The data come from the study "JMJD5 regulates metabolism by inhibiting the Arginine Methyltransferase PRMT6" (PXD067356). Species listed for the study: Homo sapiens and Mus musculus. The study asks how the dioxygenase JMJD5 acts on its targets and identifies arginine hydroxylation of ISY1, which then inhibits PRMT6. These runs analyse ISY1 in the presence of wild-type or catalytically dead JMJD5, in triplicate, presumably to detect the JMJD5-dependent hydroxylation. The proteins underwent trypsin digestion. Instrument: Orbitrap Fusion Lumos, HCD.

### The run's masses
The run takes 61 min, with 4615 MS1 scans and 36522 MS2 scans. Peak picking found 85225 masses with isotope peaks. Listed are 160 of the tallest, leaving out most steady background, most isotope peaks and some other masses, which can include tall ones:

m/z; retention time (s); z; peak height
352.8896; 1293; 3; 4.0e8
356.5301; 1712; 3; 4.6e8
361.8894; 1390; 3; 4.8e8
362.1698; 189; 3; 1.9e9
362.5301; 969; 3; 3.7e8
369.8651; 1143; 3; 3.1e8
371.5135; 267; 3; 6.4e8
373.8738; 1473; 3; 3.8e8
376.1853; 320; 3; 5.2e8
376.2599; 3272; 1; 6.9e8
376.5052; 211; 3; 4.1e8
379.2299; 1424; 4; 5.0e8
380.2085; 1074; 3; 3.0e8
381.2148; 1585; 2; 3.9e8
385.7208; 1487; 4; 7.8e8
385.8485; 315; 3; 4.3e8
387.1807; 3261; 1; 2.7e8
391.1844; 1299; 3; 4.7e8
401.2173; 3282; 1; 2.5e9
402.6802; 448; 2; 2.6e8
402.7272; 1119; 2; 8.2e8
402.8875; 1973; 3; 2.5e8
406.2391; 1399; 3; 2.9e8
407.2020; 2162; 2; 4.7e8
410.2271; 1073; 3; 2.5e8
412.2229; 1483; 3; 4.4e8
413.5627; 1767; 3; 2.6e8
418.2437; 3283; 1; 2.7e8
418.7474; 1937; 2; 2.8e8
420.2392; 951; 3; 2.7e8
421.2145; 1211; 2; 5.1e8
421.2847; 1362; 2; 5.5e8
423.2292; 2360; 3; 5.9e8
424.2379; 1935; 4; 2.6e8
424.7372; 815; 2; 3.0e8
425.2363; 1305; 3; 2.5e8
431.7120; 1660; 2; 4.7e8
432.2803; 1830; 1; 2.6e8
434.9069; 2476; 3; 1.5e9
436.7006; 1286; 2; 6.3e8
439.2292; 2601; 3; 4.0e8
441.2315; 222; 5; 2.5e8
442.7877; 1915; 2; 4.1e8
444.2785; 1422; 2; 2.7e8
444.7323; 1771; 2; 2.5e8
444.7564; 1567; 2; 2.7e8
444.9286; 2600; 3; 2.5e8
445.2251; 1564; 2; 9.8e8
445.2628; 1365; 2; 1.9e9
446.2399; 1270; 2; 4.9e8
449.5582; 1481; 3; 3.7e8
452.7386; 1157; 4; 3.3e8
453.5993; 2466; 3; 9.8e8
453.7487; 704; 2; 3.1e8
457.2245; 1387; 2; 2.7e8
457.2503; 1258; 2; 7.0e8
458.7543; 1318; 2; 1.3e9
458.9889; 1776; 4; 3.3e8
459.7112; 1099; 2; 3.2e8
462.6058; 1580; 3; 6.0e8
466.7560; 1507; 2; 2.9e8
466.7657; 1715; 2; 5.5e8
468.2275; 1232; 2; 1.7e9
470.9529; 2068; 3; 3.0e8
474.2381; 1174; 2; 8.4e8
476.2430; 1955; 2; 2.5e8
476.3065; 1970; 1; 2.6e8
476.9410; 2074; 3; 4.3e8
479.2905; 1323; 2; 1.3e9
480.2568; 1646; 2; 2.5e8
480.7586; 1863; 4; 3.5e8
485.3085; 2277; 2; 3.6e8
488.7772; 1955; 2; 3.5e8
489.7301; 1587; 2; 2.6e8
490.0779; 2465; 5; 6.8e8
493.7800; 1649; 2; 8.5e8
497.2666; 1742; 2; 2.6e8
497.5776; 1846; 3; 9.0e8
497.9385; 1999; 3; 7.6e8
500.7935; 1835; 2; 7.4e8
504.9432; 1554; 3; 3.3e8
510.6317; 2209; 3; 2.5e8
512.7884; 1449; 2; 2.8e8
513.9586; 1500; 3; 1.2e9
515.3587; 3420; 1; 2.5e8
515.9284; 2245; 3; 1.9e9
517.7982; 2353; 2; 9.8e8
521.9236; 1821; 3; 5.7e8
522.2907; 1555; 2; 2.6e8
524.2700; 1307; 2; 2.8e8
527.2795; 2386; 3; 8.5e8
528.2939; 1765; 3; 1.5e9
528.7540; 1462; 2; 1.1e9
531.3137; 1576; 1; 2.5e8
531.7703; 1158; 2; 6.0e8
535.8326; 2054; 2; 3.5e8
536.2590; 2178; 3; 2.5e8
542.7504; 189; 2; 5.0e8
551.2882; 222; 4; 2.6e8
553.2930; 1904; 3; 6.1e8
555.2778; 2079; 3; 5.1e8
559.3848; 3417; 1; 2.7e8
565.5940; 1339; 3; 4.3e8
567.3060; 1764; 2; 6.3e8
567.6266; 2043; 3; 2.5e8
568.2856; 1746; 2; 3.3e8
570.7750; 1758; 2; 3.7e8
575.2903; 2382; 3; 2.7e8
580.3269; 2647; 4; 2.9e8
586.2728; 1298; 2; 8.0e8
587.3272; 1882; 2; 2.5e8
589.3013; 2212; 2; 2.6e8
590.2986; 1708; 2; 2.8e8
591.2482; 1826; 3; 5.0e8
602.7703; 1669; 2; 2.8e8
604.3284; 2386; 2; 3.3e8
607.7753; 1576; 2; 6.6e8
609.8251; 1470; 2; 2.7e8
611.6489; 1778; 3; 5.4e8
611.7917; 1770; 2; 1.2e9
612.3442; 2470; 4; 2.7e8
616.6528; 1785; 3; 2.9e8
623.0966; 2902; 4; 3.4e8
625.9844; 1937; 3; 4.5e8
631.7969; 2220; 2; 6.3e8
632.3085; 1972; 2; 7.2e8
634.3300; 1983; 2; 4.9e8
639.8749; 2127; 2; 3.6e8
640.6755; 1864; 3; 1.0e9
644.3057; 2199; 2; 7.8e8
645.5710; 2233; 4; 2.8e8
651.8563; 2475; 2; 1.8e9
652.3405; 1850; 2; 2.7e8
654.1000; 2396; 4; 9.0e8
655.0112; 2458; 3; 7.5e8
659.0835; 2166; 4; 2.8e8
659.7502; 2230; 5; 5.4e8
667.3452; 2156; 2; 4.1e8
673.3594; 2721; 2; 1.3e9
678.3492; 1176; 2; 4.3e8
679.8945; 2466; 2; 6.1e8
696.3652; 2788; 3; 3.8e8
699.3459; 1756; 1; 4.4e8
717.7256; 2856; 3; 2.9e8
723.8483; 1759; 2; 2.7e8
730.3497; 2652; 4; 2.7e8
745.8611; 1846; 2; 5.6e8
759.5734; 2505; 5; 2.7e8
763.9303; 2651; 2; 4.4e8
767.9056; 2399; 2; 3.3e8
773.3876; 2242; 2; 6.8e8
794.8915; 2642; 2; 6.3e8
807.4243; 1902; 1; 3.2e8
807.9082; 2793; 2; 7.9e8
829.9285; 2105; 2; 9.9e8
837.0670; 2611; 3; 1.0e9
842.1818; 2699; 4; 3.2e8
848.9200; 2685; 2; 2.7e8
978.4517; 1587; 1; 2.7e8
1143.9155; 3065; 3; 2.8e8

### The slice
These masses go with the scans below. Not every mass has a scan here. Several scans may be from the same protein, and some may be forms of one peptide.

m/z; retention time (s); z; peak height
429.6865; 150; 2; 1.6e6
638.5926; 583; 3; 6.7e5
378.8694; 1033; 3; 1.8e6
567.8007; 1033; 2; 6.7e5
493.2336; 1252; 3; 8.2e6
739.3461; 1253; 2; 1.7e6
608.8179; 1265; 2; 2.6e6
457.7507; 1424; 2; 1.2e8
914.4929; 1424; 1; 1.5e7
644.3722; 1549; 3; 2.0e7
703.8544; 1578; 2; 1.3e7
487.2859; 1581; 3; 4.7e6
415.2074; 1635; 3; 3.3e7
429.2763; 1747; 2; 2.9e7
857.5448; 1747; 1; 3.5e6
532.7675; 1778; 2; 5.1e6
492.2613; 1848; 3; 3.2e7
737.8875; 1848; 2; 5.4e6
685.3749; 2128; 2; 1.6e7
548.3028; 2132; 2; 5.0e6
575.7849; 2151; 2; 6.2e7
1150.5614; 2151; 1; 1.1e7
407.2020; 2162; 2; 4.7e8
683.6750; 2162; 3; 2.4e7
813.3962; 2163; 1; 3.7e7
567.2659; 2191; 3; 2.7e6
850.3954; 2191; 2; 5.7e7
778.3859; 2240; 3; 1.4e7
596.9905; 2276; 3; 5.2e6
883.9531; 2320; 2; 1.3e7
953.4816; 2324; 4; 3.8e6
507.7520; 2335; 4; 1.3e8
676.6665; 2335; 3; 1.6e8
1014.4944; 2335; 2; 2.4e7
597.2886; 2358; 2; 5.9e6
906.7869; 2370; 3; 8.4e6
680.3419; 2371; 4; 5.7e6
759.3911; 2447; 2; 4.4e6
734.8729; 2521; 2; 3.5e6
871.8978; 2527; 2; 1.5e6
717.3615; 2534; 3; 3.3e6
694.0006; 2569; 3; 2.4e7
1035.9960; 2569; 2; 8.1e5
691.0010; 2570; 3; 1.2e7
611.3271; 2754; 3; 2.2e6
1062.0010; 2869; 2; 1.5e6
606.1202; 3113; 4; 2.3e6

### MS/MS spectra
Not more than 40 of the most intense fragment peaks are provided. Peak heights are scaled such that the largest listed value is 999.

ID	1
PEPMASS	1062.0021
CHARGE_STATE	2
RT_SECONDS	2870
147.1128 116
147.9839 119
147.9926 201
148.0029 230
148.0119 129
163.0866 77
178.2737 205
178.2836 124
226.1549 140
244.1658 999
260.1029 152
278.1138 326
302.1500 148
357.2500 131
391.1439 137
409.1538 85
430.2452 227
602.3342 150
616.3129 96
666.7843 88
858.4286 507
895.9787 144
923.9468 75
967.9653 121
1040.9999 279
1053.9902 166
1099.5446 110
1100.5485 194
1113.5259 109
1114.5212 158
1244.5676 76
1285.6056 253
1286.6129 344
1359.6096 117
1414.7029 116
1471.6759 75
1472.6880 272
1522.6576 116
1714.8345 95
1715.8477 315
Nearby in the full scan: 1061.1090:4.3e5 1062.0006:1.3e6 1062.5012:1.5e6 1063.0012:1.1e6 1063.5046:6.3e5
Candidate: [+43.0058]-FSMPGFKGEGPEVDMNLPK - weak, 40%
Peak labels: 147.1128 y1 | 163.0866 a1 | 226.1549 y2-H2O | 244.1658 y2 | 260.1029 b2-H2O | 278.1138 b2 | 302.1500 int. PGF | 357.2500 y3 | 391.1439 b3-H2O | 409.1538 b3 | 430.2452 int. PGFK | 602.3342 y5 | 616.3129 int. PGFKGE | 1099.5446 y10 | 1285.6056 y12 | 1286.6129 y12 isotope | 1714.8345 y16

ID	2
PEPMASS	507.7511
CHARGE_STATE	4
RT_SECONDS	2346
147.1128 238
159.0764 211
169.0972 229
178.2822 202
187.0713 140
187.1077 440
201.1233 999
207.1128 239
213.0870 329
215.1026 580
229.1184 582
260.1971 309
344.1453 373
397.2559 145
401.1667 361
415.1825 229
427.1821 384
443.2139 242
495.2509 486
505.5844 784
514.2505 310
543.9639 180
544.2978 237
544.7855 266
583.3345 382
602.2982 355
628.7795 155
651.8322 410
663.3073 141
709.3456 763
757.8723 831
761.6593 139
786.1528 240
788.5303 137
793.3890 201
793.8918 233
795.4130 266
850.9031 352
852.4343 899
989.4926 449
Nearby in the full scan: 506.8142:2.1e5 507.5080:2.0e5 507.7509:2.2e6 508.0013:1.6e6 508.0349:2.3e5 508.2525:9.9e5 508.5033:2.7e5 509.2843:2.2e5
Candidate: VDIDAPDVDVHGPDWHLK - very strong, 99%
Peak labels: 147.1128 y1 | 159.0764 int. DA-CO | 169.0972 int. AP | 187.0713 int. DA | 187.1077 a2 | 201.1233 int. DI-CO | 213.0870 int. PD | 215.1026 b2 | 229.1184 int. DI | 260.1971 y2 | 344.1453 int. DID | 397.2559 y3 | 415.1825 int. DIDA | 427.1821 int. PDVD | 443.2139 b4 | 495.2509 y8^2+ | 505.5844 y13^3+ | 514.2505 b5 | 544.7855 y9^2+ | 583.3345 y4 | 602.2982 y10^2+ | 651.8322 y11^2+ | 663.3073 int. PDVDVH | 709.3456 y12^2+ | 757.8723 y13^2+ | 793.3890 y14^2+ | 793.8918 y14^2+ isotope | 795.4130 y6 | 850.9031 y15^2+ | 852.4343 y7 | 989.4926 y8

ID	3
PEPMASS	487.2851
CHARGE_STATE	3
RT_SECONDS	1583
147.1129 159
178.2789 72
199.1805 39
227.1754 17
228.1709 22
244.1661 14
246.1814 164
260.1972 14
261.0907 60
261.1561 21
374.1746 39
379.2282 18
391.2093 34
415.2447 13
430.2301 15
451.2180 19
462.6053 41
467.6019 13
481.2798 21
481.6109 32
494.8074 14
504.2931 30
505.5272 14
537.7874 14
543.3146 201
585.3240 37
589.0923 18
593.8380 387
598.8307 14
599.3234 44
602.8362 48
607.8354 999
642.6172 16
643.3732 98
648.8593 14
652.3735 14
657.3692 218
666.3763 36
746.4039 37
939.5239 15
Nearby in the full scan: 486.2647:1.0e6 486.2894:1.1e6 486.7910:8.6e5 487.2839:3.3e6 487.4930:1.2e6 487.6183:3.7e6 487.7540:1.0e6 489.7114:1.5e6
Candidate: RAYIPRTLNEVK - very strong, 99%
Peak labels: 147.1129 y1 | 228.1709 y2-H2O | 246.1814 y2 | 379.2282 b6^2+ | 391.2093 b3 | 481.2798 parent-H2O^3+ | 481.6109 parent-NH3^3+ | 504.2931 b4 | 543.3146 b9^2+ | 585.3240 y5-NH3 | 598.8307 b10-H2O^2+ | 599.3234 b10-NH3^2+ | 607.8354 b10^2+ | 643.3732 y11-H2O^2+ | 648.8593 b11-NH3^2+ | 652.3735 y11^2+ | 657.3692 b11^2+ | 939.5239 y8-NH3

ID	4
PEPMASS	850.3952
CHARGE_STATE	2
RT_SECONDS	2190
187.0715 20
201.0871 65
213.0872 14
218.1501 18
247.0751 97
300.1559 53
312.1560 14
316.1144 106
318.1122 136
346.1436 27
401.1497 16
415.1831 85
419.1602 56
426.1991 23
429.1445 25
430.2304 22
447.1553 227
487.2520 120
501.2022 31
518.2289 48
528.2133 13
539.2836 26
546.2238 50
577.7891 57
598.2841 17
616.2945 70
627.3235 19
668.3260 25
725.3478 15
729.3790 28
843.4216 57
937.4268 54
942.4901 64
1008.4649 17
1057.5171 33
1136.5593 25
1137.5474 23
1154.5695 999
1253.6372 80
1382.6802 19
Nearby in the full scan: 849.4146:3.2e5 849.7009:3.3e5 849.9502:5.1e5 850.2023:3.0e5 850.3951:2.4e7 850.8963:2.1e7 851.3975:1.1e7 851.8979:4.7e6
Candidate: MDAEVPDVNIEGPDAK - very strong, 99%
Peak labels: 187.0715 int. DA | 201.0871 int. AE | 213.0872 int. PD | 218.1501 y2 | 247.0751 b2 | 300.1559 int. AEV | 312.1560 int. VPD | 316.1144 int. DAE | 318.1122 b3 | 415.1831 int. DAEV | 419.1602 a4 | 426.1991 int. PDVN | 429.1445 b4-H2O | 430.2304 y4 | 447.1553 b4 | 487.2520 y5 | 518.2289 a5 | 528.2133 b5-H2O | 539.2836 int. PDVNI | 546.2238 b5 | 577.7891 y11^2+ | 598.2841 y6-H2O | 616.2945 y6 | 627.3235 y12^2+ | 668.3260 int. PDVNIE | 729.3790 y7 | 843.4216 y8 | 942.4901 y9 | 1057.5171 y10 | 1136.5593 y11-H2O | 1137.5474 y11-NH3 | 1154.5695 y11 | 1253.6372 y12 | 1382.6802 y13

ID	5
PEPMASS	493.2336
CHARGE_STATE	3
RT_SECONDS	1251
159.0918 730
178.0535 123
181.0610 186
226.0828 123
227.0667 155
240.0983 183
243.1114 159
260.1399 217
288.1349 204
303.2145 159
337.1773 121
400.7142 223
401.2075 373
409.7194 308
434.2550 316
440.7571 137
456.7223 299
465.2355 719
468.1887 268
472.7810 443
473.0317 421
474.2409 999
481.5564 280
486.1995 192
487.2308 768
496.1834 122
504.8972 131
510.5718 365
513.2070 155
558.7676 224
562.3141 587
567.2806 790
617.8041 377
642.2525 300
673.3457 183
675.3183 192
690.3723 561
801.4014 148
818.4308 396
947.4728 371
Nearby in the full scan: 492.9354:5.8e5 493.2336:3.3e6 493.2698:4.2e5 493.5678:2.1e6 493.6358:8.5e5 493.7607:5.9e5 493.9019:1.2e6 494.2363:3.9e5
Candidate: QDTWEQQQMRK - very strong, 99%
Peak labels: 159.0918 immonium W | 226.0828 b2-H2O | 227.0667 b2-NH3 | 260.1399 int. TW-CO | 288.1349 int. TW | 303.2145 y2 | 337.1773 y5-NH3^2+ | 401.2075 y6-NH3^2+ | 409.7194 y6^2+ | 434.2550 y3 | 465.2355 y7-H2O^2+ | 474.2409 y7^2+ | 487.2308 parent-H2O^3+ | 513.2070 b4-H2O | 558.7676 y8-NH3^2+ | 562.3141 y4 | 567.2806 y8^2+ | 617.8041 y9^2+ | 642.2525 b5-H2O | 673.3457 y5-NH3 | 675.3183 y10^2+ | 690.3723 y5 | 801.4014 y6-NH3 | 818.4308 y6 | 947.4728 y7

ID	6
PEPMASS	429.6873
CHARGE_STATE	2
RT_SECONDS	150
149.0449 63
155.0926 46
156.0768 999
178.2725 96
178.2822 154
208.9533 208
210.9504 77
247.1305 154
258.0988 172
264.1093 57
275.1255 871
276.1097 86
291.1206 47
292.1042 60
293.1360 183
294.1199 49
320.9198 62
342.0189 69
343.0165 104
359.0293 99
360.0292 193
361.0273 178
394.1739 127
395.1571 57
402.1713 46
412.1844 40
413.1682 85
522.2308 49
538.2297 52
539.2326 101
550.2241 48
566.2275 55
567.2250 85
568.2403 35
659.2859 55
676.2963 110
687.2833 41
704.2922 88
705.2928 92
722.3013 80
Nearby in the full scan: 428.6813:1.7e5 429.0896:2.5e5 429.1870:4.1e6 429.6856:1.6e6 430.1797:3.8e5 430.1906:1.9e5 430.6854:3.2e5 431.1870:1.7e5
Candidate: none found

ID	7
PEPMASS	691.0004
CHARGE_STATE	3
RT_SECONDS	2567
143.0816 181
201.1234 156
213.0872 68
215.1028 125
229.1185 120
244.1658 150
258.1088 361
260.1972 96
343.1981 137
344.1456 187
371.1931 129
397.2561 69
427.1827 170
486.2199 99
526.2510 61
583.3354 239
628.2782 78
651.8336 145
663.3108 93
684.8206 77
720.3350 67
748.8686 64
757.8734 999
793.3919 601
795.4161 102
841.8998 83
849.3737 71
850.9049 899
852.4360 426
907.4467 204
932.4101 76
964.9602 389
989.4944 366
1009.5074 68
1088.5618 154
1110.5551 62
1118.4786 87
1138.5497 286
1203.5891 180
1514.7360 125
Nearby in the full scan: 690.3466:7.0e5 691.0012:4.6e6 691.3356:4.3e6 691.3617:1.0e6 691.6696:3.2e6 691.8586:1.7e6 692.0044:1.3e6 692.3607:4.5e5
Compared with scan 2, the neutral mass is about 43.00 Da heavier. The peaks in common include scan 2's y4, y6, y7, y8, y11^2+, y13^2+, y14^2+ and y15^2+. Moved by the same mass: scan 2's b2 to 258.1088, b4 to 486.2199.
Candidate: [+43.0058]-VDIDAPDVDVHGPDWHLK - strong, 85%
Peak labels: 143.0816 b1 | 201.1234 int. DI-CO | 213.0872 int. PD | 215.1028 int. DV | 229.1185 int. DI | 258.1088 b2 | 260.1972 y2 | 343.1981 a3 | 344.1456 int. DID | 371.1931 b3 | 397.2561 y3 | 427.1827 int. PDVD | 486.2199 b4 | 526.2510 int. PDVDV | 583.3354 y4 | 651.8336 y11^2+ | 663.3108 int. PDVDVH | 748.8686 y13-H2O^2+ | 757.8734 y13^2+ | 793.3919 y14^2+ | 795.4161 y6 | 841.8998 y15-H2O^2+ | 850.9049 y15^2+ | 852.4360 y7 | 907.4467 y16^2+ | 964.9602 y17^2+ | 989.4944 y8 | 1088.5618 y9 | 1203.5891 y10 | 1514.7360 y13

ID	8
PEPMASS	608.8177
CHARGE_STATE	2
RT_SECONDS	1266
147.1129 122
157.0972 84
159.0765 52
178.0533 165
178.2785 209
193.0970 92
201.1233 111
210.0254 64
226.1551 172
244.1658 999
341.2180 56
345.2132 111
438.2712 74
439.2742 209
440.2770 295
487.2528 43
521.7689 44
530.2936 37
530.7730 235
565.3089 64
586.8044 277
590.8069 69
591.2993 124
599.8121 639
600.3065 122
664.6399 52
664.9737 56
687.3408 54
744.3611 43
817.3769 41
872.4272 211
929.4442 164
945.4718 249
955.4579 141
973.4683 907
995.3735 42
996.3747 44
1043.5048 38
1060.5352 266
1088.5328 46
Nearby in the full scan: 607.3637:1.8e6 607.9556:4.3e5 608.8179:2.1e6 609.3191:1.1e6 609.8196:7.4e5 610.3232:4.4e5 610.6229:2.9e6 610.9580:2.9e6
Candidate: GVSTGREGQTPK - very strong, 99%
Peak labels: 147.1129 y1 | 157.0972 b2 | 159.0765 int. TG | 226.1551 y2-H2O | 244.1658 y2 | 345.2132 y3 | 487.2528 y9^2+ | 521.7689 y10-H2O^2+ | 530.2936 y5 | 530.7730 y10^2+ | 599.8121 parent-H2O^2+ | 600.3065 parent-NH3^2+ | 687.3408 b7 | 744.3611 b8 | 872.4272 b9 | 945.4718 a10 | 955.4579 b10-H2O | 973.4683 b10 | 1043.5048 y10-NH3 | 1060.5352 y10

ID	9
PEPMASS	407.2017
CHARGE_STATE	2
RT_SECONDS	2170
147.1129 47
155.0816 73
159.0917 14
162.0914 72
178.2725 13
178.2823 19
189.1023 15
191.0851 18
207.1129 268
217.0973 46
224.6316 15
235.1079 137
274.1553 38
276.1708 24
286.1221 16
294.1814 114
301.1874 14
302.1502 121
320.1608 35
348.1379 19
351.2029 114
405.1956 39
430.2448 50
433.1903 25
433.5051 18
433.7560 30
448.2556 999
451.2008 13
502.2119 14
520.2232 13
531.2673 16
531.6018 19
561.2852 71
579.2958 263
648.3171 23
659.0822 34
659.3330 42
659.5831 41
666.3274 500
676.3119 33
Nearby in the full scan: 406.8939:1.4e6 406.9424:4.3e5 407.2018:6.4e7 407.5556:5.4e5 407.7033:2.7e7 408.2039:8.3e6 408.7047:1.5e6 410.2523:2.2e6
Candidate: FSMPGFK - very strong, 99%
Peak labels: 147.1129 y1 | 155.0816 int. PG | 207.1129 a2 | 217.0973 b2-H2O | 224.6316 y4^2+ | 235.1079 b2 | 276.1708 y2-H2O | 286.1221 int. MPG | 294.1814 y2 | 302.1502 int. PGF | 348.1379 b3-H2O | 351.2029 y3 | 430.2448 y4-H2O | 433.1903 int. MPGF | 448.2556 y4 | 502.2119 b5-H2O | 520.2232 b5 | 579.2958 y5 | 648.3171 y6-H2O | 666.3274 y6

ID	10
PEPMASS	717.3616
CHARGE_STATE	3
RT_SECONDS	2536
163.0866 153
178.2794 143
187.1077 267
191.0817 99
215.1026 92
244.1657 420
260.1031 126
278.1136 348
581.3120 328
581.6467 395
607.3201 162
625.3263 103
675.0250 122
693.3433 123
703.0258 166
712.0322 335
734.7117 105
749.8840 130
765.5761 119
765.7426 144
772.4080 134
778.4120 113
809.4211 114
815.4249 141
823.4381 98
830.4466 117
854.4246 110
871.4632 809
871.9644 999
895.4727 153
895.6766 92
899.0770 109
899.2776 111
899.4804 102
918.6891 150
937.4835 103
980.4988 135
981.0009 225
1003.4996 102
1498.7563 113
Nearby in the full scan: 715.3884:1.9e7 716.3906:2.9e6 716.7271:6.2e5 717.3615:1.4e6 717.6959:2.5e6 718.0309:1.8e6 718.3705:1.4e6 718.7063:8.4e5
Candidate: [+43.0058]-FSMPGFKGEGREVDVNLPK - weak, 40%
Peak labels: 163.0866 a1 | 191.0817 b1 | 244.1657 y2 | 260.1031 b2-H2O | 278.1136 b2 | 581.3120 y16^3+ | 581.6467 y16^3+ isotope | 871.4632 y16^2+ | 871.9644 y16^2+ isotope | 980.4988 y18^2+ | 981.0009 y18^2+ isotope

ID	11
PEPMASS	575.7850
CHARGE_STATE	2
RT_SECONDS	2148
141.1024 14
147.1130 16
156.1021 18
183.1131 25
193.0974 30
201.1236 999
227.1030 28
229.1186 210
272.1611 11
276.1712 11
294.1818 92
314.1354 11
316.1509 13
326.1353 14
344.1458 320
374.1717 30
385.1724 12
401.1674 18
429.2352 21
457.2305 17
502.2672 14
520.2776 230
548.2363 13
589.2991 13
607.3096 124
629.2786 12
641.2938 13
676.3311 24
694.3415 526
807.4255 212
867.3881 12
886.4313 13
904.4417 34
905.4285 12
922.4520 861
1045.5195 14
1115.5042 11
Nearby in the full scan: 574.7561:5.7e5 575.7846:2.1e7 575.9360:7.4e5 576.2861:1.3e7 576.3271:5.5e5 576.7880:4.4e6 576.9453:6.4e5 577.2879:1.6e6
Candidate: DIDISSPEFK - very strong, 99%
Peak labels: 147.1130 y1 | 201.1236 a2 | 227.1030 int. PE | 229.1186 b2 | 276.1712 y2-H2O | 294.1818 y2 | 314.1354 int. SPE | 316.1509 a3 | 326.1353 b3-H2O | 344.1458 b3 | 374.1717 int. PEF | 401.1674 int. SSPE | 429.2352 a4 | 457.2305 b4 | 502.2672 y4-H2O | 520.2776 y4 | 589.2991 y5-H2O | 607.3096 y5 | 676.3311 y6-H2O | 694.3415 y6 | 807.4255 y7 | 904.4417 y8-H2O | 905.4285 y8-NH3 | 922.4520 y8

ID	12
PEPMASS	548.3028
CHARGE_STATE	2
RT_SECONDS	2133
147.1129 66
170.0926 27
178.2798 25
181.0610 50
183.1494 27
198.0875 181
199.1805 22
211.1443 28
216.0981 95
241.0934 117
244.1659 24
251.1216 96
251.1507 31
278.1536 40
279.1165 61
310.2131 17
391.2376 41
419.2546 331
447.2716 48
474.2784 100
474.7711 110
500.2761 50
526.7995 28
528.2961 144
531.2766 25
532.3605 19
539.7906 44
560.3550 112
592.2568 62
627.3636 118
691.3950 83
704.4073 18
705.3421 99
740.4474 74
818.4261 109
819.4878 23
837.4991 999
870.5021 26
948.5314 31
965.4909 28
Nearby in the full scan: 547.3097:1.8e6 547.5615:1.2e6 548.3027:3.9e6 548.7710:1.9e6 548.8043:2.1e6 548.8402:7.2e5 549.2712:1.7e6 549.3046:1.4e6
Candidate: [+43.0058]-SQPLVHLMK - strong, 90%
Peak labels: 147.1129 y1 | 183.1494 int. PL-CO | 211.1443 int. PL | 241.0934 b2-H2O | 251.1507 int. HL | 278.1536 y2 | 310.2131 int. PLV | 391.2376 y3 | 419.2546 y7^2+ | 447.2716 int. PLVH | 474.7711 y8-NH3^2+ | 528.2961 y4 | 539.7906 parent-NH3^2+ | 560.3550 int. PLVHL | 627.3636 y5 | 691.3950 int. PLVHLM | 740.4474 y6 | 837.4991 y7 | 948.5314 y8-NH3

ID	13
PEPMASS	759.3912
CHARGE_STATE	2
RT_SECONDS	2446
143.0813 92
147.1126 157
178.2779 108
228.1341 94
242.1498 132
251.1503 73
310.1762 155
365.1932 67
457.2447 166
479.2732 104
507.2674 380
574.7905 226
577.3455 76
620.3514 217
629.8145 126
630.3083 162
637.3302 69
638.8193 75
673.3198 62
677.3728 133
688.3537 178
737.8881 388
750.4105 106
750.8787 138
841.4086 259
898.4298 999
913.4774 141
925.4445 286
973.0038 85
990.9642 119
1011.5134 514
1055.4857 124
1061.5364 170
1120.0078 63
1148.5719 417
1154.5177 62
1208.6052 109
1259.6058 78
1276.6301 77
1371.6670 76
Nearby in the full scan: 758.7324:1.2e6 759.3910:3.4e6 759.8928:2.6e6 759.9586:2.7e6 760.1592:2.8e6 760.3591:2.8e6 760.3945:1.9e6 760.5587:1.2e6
Candidate: [+43.0058]-VVQHLGPATDFYK - strong, 85%
Peak labels: 143.0813 b1 | 147.1126 y1 | 228.1341 int. VQ | 242.1498 b2 | 251.1503 int. HL | 310.1762 y2 | 365.1932 int. VQH | 457.2447 y3 | 479.2732 a4 | 507.2674 b4 | 574.7905 y10^2+ | 620.3514 b5 | 629.8145 y11-H2O^2+ | 630.3083 y11-NH3^2+ | 638.8193 y11^2+ | 673.3198 y5 | 677.3728 b6 | 688.3537 y12^2+ | 750.8787 parent-NH3^2+ | 841.4086 y7 | 898.4298 y8 | 1011.5134 y9 | 1061.5364 b10 | 1148.5719 y10 | 1208.6052 b11 | 1259.6058 y11-NH3 | 1276.6301 y11 | 1371.6670 b12

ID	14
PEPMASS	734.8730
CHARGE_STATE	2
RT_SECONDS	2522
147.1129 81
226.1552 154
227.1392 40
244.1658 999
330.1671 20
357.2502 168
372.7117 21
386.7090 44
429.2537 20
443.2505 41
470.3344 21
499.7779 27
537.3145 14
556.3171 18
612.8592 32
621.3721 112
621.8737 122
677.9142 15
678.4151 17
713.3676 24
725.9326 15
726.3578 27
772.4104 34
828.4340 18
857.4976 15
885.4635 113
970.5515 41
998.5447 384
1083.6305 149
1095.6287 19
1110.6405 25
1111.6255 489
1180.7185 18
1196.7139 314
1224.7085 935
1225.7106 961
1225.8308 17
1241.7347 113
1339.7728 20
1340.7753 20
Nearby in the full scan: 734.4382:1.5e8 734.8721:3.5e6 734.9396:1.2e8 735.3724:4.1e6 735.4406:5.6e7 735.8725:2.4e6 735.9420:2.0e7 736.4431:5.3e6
Candidate: unidentified

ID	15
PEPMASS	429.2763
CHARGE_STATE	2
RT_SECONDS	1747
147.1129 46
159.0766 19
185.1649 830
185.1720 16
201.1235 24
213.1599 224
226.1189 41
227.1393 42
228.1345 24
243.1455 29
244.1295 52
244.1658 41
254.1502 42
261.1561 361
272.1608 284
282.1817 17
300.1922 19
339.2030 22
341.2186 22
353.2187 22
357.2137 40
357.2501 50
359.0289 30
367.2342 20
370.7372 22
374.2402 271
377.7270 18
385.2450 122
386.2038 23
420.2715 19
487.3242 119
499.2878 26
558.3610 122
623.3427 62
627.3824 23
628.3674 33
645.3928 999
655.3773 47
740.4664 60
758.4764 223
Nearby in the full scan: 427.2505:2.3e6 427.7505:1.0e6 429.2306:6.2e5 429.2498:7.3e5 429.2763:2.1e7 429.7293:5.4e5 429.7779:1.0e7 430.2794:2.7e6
Candidate: VLSAIINK - very strong, 99%
Peak labels: 147.1129 y1 | 159.0766 int. SA | 185.1649 a2 | 201.1235 int. LS | 213.1599 b2 | 228.1345 int. IN | 243.1455 y2-H2O | 244.1295 y2-NH3 | 244.1658 y4^2+ | 254.1502 int. LSA-H2O | 261.1561 y2 | 272.1608 int. LSA | 282.1817 b3-H2O | 300.1922 b3 | 341.2186 int. IIN | 353.2187 b4-H2O | 357.2137 y3-NH3 | 370.7372 y7-H2O^2+ | 374.2402 y3 | 385.2450 int. LSAI | 420.2715 parent-H2O^2+ | 487.3242 y4 | 558.3610 y5 | 627.3824 y6-H2O | 628.3674 y6-NH3 | 645.3928 y6 | 740.4664 y7-H2O | 758.4764 y7

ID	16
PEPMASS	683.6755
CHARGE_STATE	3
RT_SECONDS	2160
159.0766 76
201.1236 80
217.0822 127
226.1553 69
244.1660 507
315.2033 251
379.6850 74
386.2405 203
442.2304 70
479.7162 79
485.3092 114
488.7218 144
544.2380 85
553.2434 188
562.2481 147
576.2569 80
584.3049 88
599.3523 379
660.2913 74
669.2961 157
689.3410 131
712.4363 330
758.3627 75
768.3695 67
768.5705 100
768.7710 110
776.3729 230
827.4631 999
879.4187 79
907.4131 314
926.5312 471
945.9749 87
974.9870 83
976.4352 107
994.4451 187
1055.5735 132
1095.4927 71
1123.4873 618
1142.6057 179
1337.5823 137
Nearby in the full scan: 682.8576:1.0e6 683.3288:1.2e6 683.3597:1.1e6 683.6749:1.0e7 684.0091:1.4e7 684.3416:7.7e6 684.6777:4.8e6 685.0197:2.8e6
Candidate: TGTC[+57.0215]RISMSEVDLNVAAPK - very strong, 99%
Peak labels: 159.0766 b2 | 201.1236 int. IS | 217.0822 int. SE | 226.1553 y2-H2O | 244.1660 y2 | 315.2033 y3 | 379.6850 b7-H2O^2+ | 386.2405 y4 | 442.2304 int. VDLN | 485.3092 y5 | 488.7218 b9-H2O^2+ | 553.2434 b10-H2O^2+ | 562.2481 b10^2+ | 576.2569 b5 | 599.3523 y6 | 660.2913 b12-H2O^2+ | 669.2961 b12^2+ | 689.3410 b6 | 712.4363 y7 | 758.3627 b7-H2O | 776.3729 b7 | 827.4631 y8 | 879.4187 a8 | 907.4131 b8 | 926.5312 y9 | 945.9749 y17^2+ | 976.4352 b9-H2O | 994.4451 b9 | 1055.5735 y10 | 1095.4927 a10 | 1123.4873 b10 | 1142.6057 y11 | 1337.5823 b12

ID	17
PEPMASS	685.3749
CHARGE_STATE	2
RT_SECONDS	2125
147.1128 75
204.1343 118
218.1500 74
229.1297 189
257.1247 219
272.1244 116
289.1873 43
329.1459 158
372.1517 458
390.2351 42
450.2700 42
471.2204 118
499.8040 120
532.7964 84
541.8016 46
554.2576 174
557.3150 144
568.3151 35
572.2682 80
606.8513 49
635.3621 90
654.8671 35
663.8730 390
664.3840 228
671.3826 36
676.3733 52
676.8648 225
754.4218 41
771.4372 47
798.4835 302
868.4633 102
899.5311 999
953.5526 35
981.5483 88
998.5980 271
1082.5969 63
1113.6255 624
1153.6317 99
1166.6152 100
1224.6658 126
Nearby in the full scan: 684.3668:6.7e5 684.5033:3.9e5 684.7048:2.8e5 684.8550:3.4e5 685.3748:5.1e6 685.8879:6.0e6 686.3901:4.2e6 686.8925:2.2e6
Candidate: [+43.0058]-GGVDVTLPRVEGK - strong, 90%
Peak labels: 147.1128 y1 | 204.1343 y2 | 229.1297 a3 | 257.1247 b3 | 272.1244 int. GVD | 372.1517 b4 | 450.2700 y8^2+ | 471.2204 b5 | 499.8040 y9^2+ | 554.2576 b6-H2O | 557.3150 y10^2+ | 572.2682 b6 | 606.8513 y11^2+ | 635.3621 y12^2+ | 676.3733 parent-H2O^2+ | 676.8648 parent-NH3^2+ | 798.4835 y7 | 899.5311 y8 | 998.5980 y9 | 1113.6255 y10 | 1166.6152 b11

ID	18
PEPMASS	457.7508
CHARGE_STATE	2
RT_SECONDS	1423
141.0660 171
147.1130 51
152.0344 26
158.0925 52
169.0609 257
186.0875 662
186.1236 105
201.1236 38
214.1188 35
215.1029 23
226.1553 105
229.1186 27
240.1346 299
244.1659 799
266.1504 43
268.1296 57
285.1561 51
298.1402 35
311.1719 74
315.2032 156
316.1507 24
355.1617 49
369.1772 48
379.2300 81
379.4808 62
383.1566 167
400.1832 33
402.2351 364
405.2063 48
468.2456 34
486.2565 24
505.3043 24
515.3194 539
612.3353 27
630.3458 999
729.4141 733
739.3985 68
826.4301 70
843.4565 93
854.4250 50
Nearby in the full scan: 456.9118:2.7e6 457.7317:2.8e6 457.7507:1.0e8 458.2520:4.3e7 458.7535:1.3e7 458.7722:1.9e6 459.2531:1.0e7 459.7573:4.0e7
Candidate: ANVDISAPK - very strong, 99%
Peak labels: 147.1130 y1 | 158.0925 a2 | 169.0609 b2-NH3 | 186.0875 b2 | 186.1236 int. NV-CO | 201.1236 int. IS | 214.1188 int. NV | 215.1029 int. VD | 226.1553 y2-H2O | 229.1186 int. DI | 244.1659 y2 | 268.1296 b3-NH3 | 285.1561 b3 | 298.1402 int. DIS-H2O | 315.2032 y3 | 316.1507 int. DIS | 383.1566 b4-NH3 | 400.1832 b4 | 402.2351 y4 | 515.3194 y5 | 612.3353 y6-H2O | 630.3458 y6 | 729.4141 y7 | 826.4301 y8-NH3 | 843.4565 y8

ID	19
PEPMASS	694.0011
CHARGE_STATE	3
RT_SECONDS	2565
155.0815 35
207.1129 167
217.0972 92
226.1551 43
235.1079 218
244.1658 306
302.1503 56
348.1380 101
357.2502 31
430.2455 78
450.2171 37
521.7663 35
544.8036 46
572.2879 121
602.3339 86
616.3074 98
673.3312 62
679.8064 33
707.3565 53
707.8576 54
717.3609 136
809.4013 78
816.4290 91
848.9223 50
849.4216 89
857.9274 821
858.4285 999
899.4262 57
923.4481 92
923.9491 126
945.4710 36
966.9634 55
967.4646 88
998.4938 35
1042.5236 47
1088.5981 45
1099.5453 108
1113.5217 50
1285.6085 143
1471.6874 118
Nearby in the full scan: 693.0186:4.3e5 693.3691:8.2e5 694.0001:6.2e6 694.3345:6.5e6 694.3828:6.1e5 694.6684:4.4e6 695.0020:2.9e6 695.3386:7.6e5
Candidate: FSMPGFKGEGPEVDMNLPK - very strong, 99%
Peak labels: 155.0815 int. PG | 207.1129 a2 | 217.0972 b2-H2O | 226.1551 y2-H2O | 235.1079 b2 | 244.1658 y2 | 302.1503 int. PGF | 348.1380 b3-H2O | 357.2502 y3 | 430.2455 int. PGFK | 521.7663 y9^2+ | 572.2879 y16^3+ | 602.3339 y5 | 616.3074 int. PGFKGE | 707.3565 y13^2+ | 707.8576 y13^2+ isotope | 717.3609 y6 | 809.4013 y15^2+ | 816.4290 y7 | 848.9223 y16-H2O^2+ | 849.4216 y16-NH3^2+ | 857.9274 y16^2+ | 858.4285 y16^2+ isotope | 923.4481 y17^2+ | 923.9491 y17^2+ isotope | 945.4710 y8 | 966.9634 y18^2+ | 967.4646 y18^2+ isotope | 1042.5236 y9 | 1099.5453 y10 | 1285.6085 y12

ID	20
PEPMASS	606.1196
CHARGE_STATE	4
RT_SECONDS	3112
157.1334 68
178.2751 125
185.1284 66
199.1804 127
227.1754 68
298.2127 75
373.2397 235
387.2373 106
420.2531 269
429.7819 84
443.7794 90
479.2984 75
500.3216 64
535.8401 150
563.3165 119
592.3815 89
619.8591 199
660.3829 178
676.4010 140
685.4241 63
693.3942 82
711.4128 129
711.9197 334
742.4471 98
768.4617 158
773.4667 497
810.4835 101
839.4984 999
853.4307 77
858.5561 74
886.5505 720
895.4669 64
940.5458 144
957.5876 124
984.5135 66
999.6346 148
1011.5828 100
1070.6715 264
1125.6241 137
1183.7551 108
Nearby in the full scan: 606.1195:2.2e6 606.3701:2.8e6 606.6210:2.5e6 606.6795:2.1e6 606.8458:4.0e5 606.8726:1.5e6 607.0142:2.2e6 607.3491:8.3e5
Candidate: LLNRYLIIALLNATPGPDVVKK - very strong, 99%
Peak labels: 157.1334 int. IA-CO | 185.1284 int. IA | 199.1804 a2 | 227.1754 b2 | 298.2127 int. IIA | 387.2373 b6^2+ | 420.2531 y8^2+ | 443.7794 b7^2+ | 500.3216 b8^2+ | 535.8401 b9^2+ | 563.3165 y11^2+ | 592.3815 b10^2+ | 619.8591 y12^2+ | 660.3829 b5 | 676.4010 y13^2+ | 685.4241 y6 | 711.9197 y14^2+ | 742.4471 y7 | 768.4617 y15^2+ | 773.4667 b6 | 839.4984 y8 | 858.5561 a7 | 886.5505 b7 | 940.5458 y9 | 999.6346 b8 | 1011.5828 y10 | 1070.6715 b9 | 1125.6241 y11 | 1183.7551 b10

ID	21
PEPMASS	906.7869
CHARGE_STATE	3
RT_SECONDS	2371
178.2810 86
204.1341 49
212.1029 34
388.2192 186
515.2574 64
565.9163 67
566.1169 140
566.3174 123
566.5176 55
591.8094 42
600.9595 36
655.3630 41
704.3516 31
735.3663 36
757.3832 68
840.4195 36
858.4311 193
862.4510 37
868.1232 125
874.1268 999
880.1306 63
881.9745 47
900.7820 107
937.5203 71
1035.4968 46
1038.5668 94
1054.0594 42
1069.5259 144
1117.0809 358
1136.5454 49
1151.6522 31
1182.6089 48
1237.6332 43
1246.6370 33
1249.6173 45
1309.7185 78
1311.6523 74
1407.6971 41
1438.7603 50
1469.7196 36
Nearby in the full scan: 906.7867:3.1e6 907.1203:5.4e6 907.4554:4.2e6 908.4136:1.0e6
Candidate: GSRVDIETPNLEGTLTGPRLGS[+79.9663]PSGK - very strong, 98%
Peak labels: 204.1341 y2 | 212.1029 int. PN | 388.2192 y4 | 515.2574 b5 | 591.8094 b11^2+ | 655.3630 y14-H3PO4^2+ | 704.3516 y14^2+ | 735.3663 b14^2+ | 757.3832 b7 | 840.4195 b8-H2O | 858.4311 b8 | 874.1268 parent-H3PO4^3+ | 881.9745 y18-H3PO4^2+ | 900.7820 parent-H2O^3+ | 937.5203 y10-H3PO4 | 1035.4968 y10 | 1038.5668 y11-H3PO4 | 1054.0594 b20^2+ | 1069.5259 b10 | 1117.0809 b22-H3PO4^2+ | 1136.5454 y11 | 1151.6522 y12-H3PO4 | 1182.6089 b11 | 1237.6332 b25-H3PO4^2+ | 1249.6173 y12 | 1309.7185 y14-H3PO4 | 1311.6523 b12 | 1407.6971 y14 | 1438.7603 y15-H3PO4 | 1469.7196 b14

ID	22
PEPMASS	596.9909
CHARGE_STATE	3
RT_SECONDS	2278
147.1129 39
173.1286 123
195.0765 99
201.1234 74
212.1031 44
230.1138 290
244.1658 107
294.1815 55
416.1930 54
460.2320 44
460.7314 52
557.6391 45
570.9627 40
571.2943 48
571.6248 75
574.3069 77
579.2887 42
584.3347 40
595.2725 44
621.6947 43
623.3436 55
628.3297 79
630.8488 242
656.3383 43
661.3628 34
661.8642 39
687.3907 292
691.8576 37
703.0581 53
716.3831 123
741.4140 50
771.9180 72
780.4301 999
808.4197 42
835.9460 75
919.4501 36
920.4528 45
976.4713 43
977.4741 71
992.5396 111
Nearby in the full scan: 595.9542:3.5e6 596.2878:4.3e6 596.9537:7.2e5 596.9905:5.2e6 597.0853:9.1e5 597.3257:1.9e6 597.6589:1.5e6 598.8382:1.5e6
Candidate: TQWILEEIESRRTK - strong, 90%
Peak labels: 147.1129 y1 | 212.1031 b2-H2O | 230.1138 b2 | 416.1930 b3 | 574.3069 y9^2+ | 630.8488 y10^2+ | 687.3907 y11^2+ | 771.9180 y12-NH3^2+ | 780.4301 y12^2+ | 835.9460 y13-NH3^2+
Likely co-fragmented peptide: VKGDLDIAGPNLEGDFK, 3+, precursor 596.64. Ions: 294.1815 y2 | 595.2725 y5 | 628.3297 b6 | 741.4140 b7 | 919.4501 y8 | 976.4713 y9

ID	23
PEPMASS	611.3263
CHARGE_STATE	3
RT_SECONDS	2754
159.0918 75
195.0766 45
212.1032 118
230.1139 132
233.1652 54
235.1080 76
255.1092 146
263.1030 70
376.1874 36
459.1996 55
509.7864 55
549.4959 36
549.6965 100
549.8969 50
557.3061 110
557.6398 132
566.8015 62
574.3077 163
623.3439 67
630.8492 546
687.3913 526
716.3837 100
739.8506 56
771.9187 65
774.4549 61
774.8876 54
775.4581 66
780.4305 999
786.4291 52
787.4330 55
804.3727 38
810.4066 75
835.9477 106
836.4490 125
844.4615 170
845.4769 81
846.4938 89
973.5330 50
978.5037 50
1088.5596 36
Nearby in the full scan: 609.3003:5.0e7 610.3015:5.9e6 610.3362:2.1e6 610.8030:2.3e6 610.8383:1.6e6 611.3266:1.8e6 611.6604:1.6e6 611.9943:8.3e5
Candidate: [+43.0058]-TQWILEEIESRRTK - weak, 40%
Peak labels: 159.0918 immonium W | 255.1092 b2-H2O | 459.1996 b3 | 509.7864 y8^2+ | 574.3077 y9^2+ | 630.8492 y10^2+ | 687.3913 y11^2+ | 771.9187 y12-NH3^2+ | 780.4305 y12^2+ | 835.9477 y13-NH3^2+ | 836.4490 y13-NH3^2+ isotope | 844.4615 y13^2+

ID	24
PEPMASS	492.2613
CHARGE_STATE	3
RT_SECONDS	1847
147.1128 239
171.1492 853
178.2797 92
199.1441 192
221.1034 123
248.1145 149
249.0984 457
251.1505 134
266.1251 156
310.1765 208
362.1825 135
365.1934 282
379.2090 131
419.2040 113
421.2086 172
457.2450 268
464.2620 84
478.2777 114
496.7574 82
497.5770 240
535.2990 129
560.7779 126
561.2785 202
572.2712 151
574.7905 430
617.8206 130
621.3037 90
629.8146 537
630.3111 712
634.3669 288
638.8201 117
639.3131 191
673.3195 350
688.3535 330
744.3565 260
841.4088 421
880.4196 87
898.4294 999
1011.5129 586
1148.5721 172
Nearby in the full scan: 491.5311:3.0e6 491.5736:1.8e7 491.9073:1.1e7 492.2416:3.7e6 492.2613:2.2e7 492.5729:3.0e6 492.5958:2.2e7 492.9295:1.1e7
Compared with scan 13, this peptide measures about 43.01 Da lighter. The peaks in common include scan 13's y5, y7, y8, y9, y10, y10^2+, y11^2+ and y12^2+. Moved by the same mass: scan 13's b2 to 199.1441, b4 to 464.2620, b6 to 634.3669.
Candidate: VVQHLGPATDFYK - very strong, 99%
Peak labels: 147.1128 y1 | 171.1492 a2 | 199.1441 b2 | 251.1505 int. HL | 266.1251 int. QH | 310.1765 y2 | 365.1934 int. VQH | 379.2090 int. QHL | 421.2086 y7^2+ | 457.2450 y3 | 464.2620 b4 | 478.2777 int. VQHL | 572.2712 y4 | 574.7905 y10^2+ | 629.8146 y11-H2O^2+ | 630.3111 y11-NH3^2+ | 634.3669 b6 | 638.8201 y11^2+ | 673.3195 y5 | 688.3535 y12^2+ | 744.3565 y6 | 841.4088 y7 | 880.4196 y8-H2O | 898.4294 y8 | 1011.5129 y9 | 1148.5721 y10

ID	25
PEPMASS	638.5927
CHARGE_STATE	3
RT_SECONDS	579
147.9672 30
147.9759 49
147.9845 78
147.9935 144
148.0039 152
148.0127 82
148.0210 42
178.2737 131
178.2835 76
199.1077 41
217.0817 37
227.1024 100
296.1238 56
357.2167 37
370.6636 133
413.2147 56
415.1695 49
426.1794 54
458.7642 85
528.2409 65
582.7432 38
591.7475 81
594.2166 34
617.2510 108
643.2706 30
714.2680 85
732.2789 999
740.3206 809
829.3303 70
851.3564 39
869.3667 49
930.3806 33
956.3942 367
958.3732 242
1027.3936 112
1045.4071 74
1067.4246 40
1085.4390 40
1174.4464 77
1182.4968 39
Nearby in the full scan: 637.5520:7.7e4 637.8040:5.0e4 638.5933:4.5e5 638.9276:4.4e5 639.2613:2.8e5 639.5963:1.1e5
Candidate: RESEDDPESEPDDHEK - very strong, 99%
Peak labels: 199.1077 int. PE-CO | 217.0817 int. ES | 227.1024 int. PE | 370.6636 y6^2+ | 413.2147 y3 | 415.1695 b7^2+ | 426.1794 y7-H2O^2+ | 528.2409 y4 | 582.7432 y10-H2O^2+ | 591.7475 y10^2+ | 594.2166 int. PDDHE | 617.2510 b5 | 643.2706 y5 | 714.2680 b6-H2O | 732.2789 b6 | 740.3206 y6 | 829.3303 b7 | 851.3564 y7-H2O | 869.3667 y7 | 930.3806 a8 | 956.3942 y8 | 958.3732 b8 | 1027.3936 b9-H2O | 1045.4071 b9 | 1067.4246 y9-H2O | 1085.4390 y9 | 1174.4464 b10 | 1182.4968 y10

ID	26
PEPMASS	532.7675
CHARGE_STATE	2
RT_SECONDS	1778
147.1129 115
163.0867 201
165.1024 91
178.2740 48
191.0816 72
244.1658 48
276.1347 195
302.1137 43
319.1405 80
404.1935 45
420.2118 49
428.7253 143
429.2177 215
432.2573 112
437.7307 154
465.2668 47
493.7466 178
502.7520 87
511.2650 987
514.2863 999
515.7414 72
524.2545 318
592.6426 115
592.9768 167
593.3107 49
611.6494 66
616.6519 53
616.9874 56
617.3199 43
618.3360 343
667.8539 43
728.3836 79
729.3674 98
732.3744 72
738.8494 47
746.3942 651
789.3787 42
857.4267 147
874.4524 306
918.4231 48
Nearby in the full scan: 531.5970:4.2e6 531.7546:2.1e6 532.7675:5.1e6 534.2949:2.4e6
Candidate: [+43.0058]-FQQWREK - moderate, 70%
Peak labels: 147.1129 y1 | 163.0867 a1 | 191.0816 b1 | 302.1137 b2-NH3 | 319.1405 b2 | 428.7253 y6-H2O^2+ | 429.2177 y6-NH3^2+ | 432.2573 y3 | 437.7307 y6^2+ | 524.2545 parent-NH3^2+ | 618.3360 y4 | 728.3836 y5-H2O | 729.3674 y5-NH3 | 746.3942 y5 | 789.3787 b5 | 857.4267 y6-NH3 | 874.4524 y6 | 918.4231 b6

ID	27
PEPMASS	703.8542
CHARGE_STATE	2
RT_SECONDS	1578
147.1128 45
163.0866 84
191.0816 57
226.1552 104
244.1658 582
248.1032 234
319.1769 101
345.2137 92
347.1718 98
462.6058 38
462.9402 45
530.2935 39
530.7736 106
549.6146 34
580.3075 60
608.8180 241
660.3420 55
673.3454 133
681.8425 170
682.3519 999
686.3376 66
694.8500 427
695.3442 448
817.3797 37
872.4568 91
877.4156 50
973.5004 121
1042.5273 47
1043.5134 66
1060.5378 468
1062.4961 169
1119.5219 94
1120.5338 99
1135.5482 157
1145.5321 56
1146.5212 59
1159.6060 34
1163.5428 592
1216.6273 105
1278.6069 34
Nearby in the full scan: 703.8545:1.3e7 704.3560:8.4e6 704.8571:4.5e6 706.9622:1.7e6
Relative to scan 8, this peptide measures about 190.07 Da heavier. Shared peaks include that scan's y1, y2, y3, y5, y10 and y10^2+. Shifted by that mass: scan 8's b2 to 347.1718 (b3 here), b7 to 877.4156 (b8 here), b9 to 1062.4961 (b10 here), b10 to 1163.5428 (b11 here).
Candidate: [+43.0058]-FGVSTGREGQTPK - strong, 85%
Peak labels: 147.1128 y1 | 163.0866 a1 | 191.0816 b1 | 226.1552 y2-H2O | 244.1658 y2 | 248.1032 b2 | 319.1769 a3 | 345.2137 y3 | 347.1718 b3 | 530.2935 y5 | 530.7736 y10^2+ | 580.3075 y11^2+ | 608.8180 y12^2+ | 694.8500 parent-H2O^2+ | 695.3442 parent-NH3^2+ | 872.4568 y8 | 877.4156 b8 | 973.5004 y9 | 1042.5273 y10-H2O | 1043.5134 y10-NH3 | 1060.5378 y10 | 1062.4961 b10 | 1135.5482 a11 | 1145.5321 b11-H2O | 1146.5212 b11-NH3 | 1159.6060 y11 | 1163.5428 b11 | 1216.6273 y12

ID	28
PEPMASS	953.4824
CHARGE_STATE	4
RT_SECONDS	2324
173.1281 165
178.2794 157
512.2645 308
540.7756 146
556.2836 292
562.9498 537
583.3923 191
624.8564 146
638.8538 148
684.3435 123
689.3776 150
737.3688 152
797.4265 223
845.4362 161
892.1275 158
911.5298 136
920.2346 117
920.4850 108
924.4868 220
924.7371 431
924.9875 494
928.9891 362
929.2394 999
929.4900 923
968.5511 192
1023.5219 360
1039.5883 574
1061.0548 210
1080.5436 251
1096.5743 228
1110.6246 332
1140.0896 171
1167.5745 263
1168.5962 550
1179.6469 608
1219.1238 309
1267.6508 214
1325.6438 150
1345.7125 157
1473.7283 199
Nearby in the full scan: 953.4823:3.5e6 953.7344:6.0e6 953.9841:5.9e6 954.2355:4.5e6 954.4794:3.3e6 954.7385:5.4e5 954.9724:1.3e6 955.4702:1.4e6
Candidate: TVIRLPSGSGAAS[+79.9663]PTGSAVDIRAGAISASGPELQGAGHSK - strong, 90%
Peak labels: 173.1281 a2 | 512.2645 y10^2+ | 540.7756 y11^2+ | 556.2836 y6 | 583.3923 b5 | 638.8538 b14-H3PO4^2+ | 684.3435 y7 | 689.3776 b15-H3PO4^2+ | 797.4265 y8 | 845.4362 y27^3+ | 911.5298 b9 | 928.9891 parent-H3PO4^4+ | 929.2394 parent-H3PO4^4+ isotope | 929.4900 parent-H3PO4^4+ 2nd isotope | 968.5511 b10 | 1023.5219 y10 | 1039.5883 b11 | 1061.0548 y22^2+ | 1080.5436 y11 | 1096.5743 y23^2+ | 1110.6246 b12 | 1140.0896 y24^2+ | 1167.5745 y12 | 1168.5962 y25^2+ | 1179.6469 b13-H3PO4 | 1219.1238 y26^2+ | 1267.6508 y27^2+ | 1325.6438 y14 | 1345.7125 b30-H3PO4^2+ | 1473.7283 y33-H3PO4^2+

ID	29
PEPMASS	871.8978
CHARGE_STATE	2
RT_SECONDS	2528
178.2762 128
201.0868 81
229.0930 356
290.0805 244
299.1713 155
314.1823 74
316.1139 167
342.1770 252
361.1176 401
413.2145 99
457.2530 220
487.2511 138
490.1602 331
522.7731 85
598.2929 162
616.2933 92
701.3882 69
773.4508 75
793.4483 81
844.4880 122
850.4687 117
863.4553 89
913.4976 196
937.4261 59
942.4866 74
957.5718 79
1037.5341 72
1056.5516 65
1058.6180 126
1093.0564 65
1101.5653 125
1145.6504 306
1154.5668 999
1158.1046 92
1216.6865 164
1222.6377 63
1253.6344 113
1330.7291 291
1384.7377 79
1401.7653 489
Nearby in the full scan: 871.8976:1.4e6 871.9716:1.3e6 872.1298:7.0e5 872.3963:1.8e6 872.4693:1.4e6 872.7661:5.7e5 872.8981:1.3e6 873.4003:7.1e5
Candidate: [+43.0058]-MDAEVPDVNIEGPDAK - weak, 40%
Peak labels: 290.0805 b2 | 316.1139 int. DAE | 361.1176 b3 | 487.2511 y5 | 490.1602 b4 | 616.2933 y6 | 942.4866 y9 | 1154.5668 y11 | 1253.6344 y12

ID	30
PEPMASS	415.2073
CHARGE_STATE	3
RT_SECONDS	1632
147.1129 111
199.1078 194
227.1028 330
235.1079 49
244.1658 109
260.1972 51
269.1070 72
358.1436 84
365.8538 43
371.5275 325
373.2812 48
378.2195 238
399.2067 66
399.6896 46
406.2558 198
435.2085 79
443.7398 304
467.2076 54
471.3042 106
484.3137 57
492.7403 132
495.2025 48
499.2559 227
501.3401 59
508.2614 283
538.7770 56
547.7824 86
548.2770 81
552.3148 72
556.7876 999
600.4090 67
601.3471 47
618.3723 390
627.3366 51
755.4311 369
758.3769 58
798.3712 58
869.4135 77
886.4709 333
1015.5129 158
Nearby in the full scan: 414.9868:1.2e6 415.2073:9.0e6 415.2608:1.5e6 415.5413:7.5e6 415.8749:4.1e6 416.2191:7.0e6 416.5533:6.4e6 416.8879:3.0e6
Candidate: MPEMHFRAPK - very strong, 99%
Peak labels: 147.1129 y1 | 199.1078 int. PE-CO | 227.1028 int. PE | 244.1658 y2 | 269.1070 int. MH | 358.1436 b3 | 371.5275 y9^3+ | 378.2195 y6^2+ | 443.7398 y7^2+ | 471.3042 y4 | 495.2025 int. PEMH | 499.2559 y8-H2O^2+ | 508.2614 y8^2+ | 547.7824 y9-H2O^2+ | 548.2770 y9-NH3^2+ | 556.7876 y9^2+ | 601.3471 y5-NH3 | 618.3723 y5 | 755.4311 y6 | 798.3712 int. PEMHFR | 886.4709 y7 | 1015.5129 y8

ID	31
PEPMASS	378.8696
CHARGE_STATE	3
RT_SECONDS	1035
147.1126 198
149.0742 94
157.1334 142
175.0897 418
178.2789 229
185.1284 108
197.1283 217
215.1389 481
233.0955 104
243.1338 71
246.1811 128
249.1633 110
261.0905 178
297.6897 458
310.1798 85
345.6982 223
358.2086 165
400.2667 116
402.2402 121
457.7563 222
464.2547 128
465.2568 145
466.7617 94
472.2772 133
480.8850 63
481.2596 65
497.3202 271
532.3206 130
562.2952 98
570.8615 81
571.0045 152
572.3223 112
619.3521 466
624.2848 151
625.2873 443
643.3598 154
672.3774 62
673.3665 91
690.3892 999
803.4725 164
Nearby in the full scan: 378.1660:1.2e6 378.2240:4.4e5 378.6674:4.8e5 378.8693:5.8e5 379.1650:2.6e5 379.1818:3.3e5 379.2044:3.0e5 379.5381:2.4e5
Candidate: AMEIASQRTK - very strong, 99%
Peak labels: 147.1126 y1 | 157.1334 int. IA-CO | 175.0897 a2 | 185.1284 int. IA | 215.1389 int. EI-CO | 233.0955 int. ME-CO | 243.1338 int. EI | 261.0905 int. ME | 310.1798 y5^2+ | 345.6982 y6^2+ | 402.2402 y7^2+ | 457.7563 y8-H2O^2+ | 466.7617 y8^2+ | 532.3206 y4 | 619.3521 y5 | 672.3774 y6-H2O | 673.3665 y6-NH3 | 690.3892 y6 | 803.4725 y7

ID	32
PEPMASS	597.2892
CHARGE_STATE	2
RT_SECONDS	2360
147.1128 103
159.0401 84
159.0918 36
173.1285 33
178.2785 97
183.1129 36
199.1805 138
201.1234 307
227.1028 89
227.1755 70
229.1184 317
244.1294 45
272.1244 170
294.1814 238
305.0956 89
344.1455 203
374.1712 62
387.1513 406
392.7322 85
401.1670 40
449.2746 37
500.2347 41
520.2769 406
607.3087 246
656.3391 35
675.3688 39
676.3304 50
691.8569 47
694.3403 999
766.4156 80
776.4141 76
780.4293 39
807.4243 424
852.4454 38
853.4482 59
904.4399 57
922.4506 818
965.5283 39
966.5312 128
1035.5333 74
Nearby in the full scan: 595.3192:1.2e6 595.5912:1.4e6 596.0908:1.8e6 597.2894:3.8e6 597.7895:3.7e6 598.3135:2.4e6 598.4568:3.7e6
Compared with scan 11, the neutral mass is about 43.01 Da heavier. Shared peaks include scan 11's y1, y2, y4, y5, y6, y7 and y8. Moved by the same mass: scan 11's b2 to 272.1244, b3 to 387.1513, b4 to 500.2347.
Candidate: [+43.0058]-DIDISSPEFK - strong, 90%
Peak labels: 147.1128 y1 | 159.0401 b1 | 173.1285 int. IS-CO | 183.1129 int. IS-H2O | 201.1234 int. IS | 227.1028 int. PE | 229.1184 int. ID | 244.1294 a2 | 272.1244 b2 | 294.1814 y2 | 374.1712 int. PEF | 387.1513 b3 | 401.1670 int. SSPE | 500.2347 b4 | 520.2769 y4 | 607.3087 y5 | 676.3304 y6-H2O | 694.3403 y6 | 807.4243 y7 | 904.4399 y8-H2O | 922.4506 y8 | 1035.5333 y9

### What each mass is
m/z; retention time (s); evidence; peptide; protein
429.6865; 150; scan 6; unlabelled; -
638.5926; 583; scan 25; RESEDDPESEPDDHEK; GCFC2
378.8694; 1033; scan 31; AMEIASQRTK; RIOK1
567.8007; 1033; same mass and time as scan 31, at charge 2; AMEIASQRTK; RIOK1
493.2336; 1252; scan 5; QDTWEQQQMRK; GCFC2
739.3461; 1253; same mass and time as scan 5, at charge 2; QDTWEQQQMRK; GCFC2
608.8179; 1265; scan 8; GVSTGREGQTPK; AHNAK
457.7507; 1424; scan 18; ANVDISAPK; AHNAK
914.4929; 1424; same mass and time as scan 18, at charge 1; ANVDISAPK; AHNAK
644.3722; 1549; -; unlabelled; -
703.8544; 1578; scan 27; [+43.0058]-FGVSTGREGQTPK; AHNAK
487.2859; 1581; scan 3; RAYIPRTLNEVK; RIOK1
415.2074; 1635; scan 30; MPEMHFRAPK; AHNAK
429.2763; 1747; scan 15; VLSAIINK; GCFC2
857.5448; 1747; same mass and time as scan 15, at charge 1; VLSAIINK; GCFC2
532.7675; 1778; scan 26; [+43.0058]-FQQWREK (uncertain); GCFC2, if the peptide is right
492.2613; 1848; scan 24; VVQHLGPATDFYK; SEC24B
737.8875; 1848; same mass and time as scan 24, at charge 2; VVQHLGPATDFYK; SEC24B
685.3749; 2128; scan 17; [+43.0058]-GGVDVTLPRVEGK; AHNAK
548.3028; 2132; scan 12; [+43.0058]-SQPLVHLMK; SEC24B
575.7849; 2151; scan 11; DIDISSPEFK; AHNAK
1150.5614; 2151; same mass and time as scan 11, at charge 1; DIDISSPEFK; AHNAK
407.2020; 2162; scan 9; FSMPGFK; AHNAK
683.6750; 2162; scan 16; TGTC[+57.0215]RISMSEVDLNVAAPK; AHNAK
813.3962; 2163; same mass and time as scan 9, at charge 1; FSMPGFK; AHNAK
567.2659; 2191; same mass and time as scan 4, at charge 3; MDAEVPDVNIEGPDAK; AHNAK
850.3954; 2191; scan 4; MDAEVPDVNIEGPDAK; AHNAK
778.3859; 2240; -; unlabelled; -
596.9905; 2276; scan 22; TQWILEEIESRRTK; GCFC2
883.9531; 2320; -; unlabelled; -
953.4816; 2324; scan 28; TVIRLPSGSGAAS[+79.9663]PTGSAVDIRAGAISASGPELQGAGHSK; AHNAK
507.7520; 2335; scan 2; VDIDAPDVDVHGPDWHLK; AHNAK
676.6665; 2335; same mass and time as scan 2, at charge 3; VDIDAPDVDVHGPDWHLK; AHNAK
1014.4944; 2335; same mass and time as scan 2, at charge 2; VDIDAPDVDVHGPDWHLK; AHNAK
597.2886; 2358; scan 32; [+43.0058]-DIDISSPEFK; AHNAK
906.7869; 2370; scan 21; GSRVDIETPNLEGTLTGPRLGS[+79.9663]PSGK; AHNAK
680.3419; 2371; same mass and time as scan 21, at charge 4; GSRVDIETPNLEGTLTGPRLGS[+79.9663]PSGK; AHNAK
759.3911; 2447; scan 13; [+43.0058]-VVQHLGPATDFYK; SEC24B
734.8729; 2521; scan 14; unlabelled; -
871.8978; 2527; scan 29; [+43.0058]-MDAEVPDVNIEGPDAK (only a guess); AHNAK, if the peptide is right
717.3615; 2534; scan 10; [+43.0058]-FSMPGFKGEGREVDVNLPK (only a guess); AHNAK, if the peptide is right
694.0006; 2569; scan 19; FSMPGFKGEGPEVDMNLPK; AHNAK
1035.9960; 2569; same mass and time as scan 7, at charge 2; [+43.0058]-VDIDAPDVDVHGPDWHLK; AHNAK
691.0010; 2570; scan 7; [+43.0058]-VDIDAPDVDVHGPDWHLK; AHNAK
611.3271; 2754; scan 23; [+43.0058]-TQWILEEIESRRTK (only a guess); GCFC2, if the peptide is right
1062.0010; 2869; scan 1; [+43.0058]-FSMPGFKGEGPEVDMNLPK (only a guess); AHNAK, if the peptide is right
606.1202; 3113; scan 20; LLNRYLIIALLNATPGPDVVKK; GCFC2

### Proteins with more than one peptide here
- Scans 2, 4, 7, 8, 9, 11, 16, 17, 18, 19, 21, 27, 28, 30 and 32: 13 peptides of Neuroblast differentiation-associated protein AHNAK (AHNAK, Q09666). These scans cover residues 172-181, 204-243, 314-326, 538-582, 585-597, 731-748, 885-891, 1025-1033, 1057-1066, 1418-1433 and 1518-1536 of its 5890 residues. Scans 1, 10 and 29 may belong here too.
- Scans 3 and 31: 2 peptides of Serine/threonine-protein kinase RIO1 (RIOK1, Q9BRS2). These scans cover residues 402-411 and 427-438 of its 568 residues.
- Scans 5, 15, 20, 22 and 25: 5 peptides of Intron Large complex component GCFC2 (GCFC2, P16383). These scans cover residues 172-187, 223-233, 398-411, 549-556 and 677-698 of its 781 residues. Scans 23 and 26 may belong here too.
- Scans 12, 13 and 24: 2 peptides of Protein transport protein Sec24B (SEC24B, O95487). These scans cover residues 837-849 and 1107-1115 of its 1268 residues.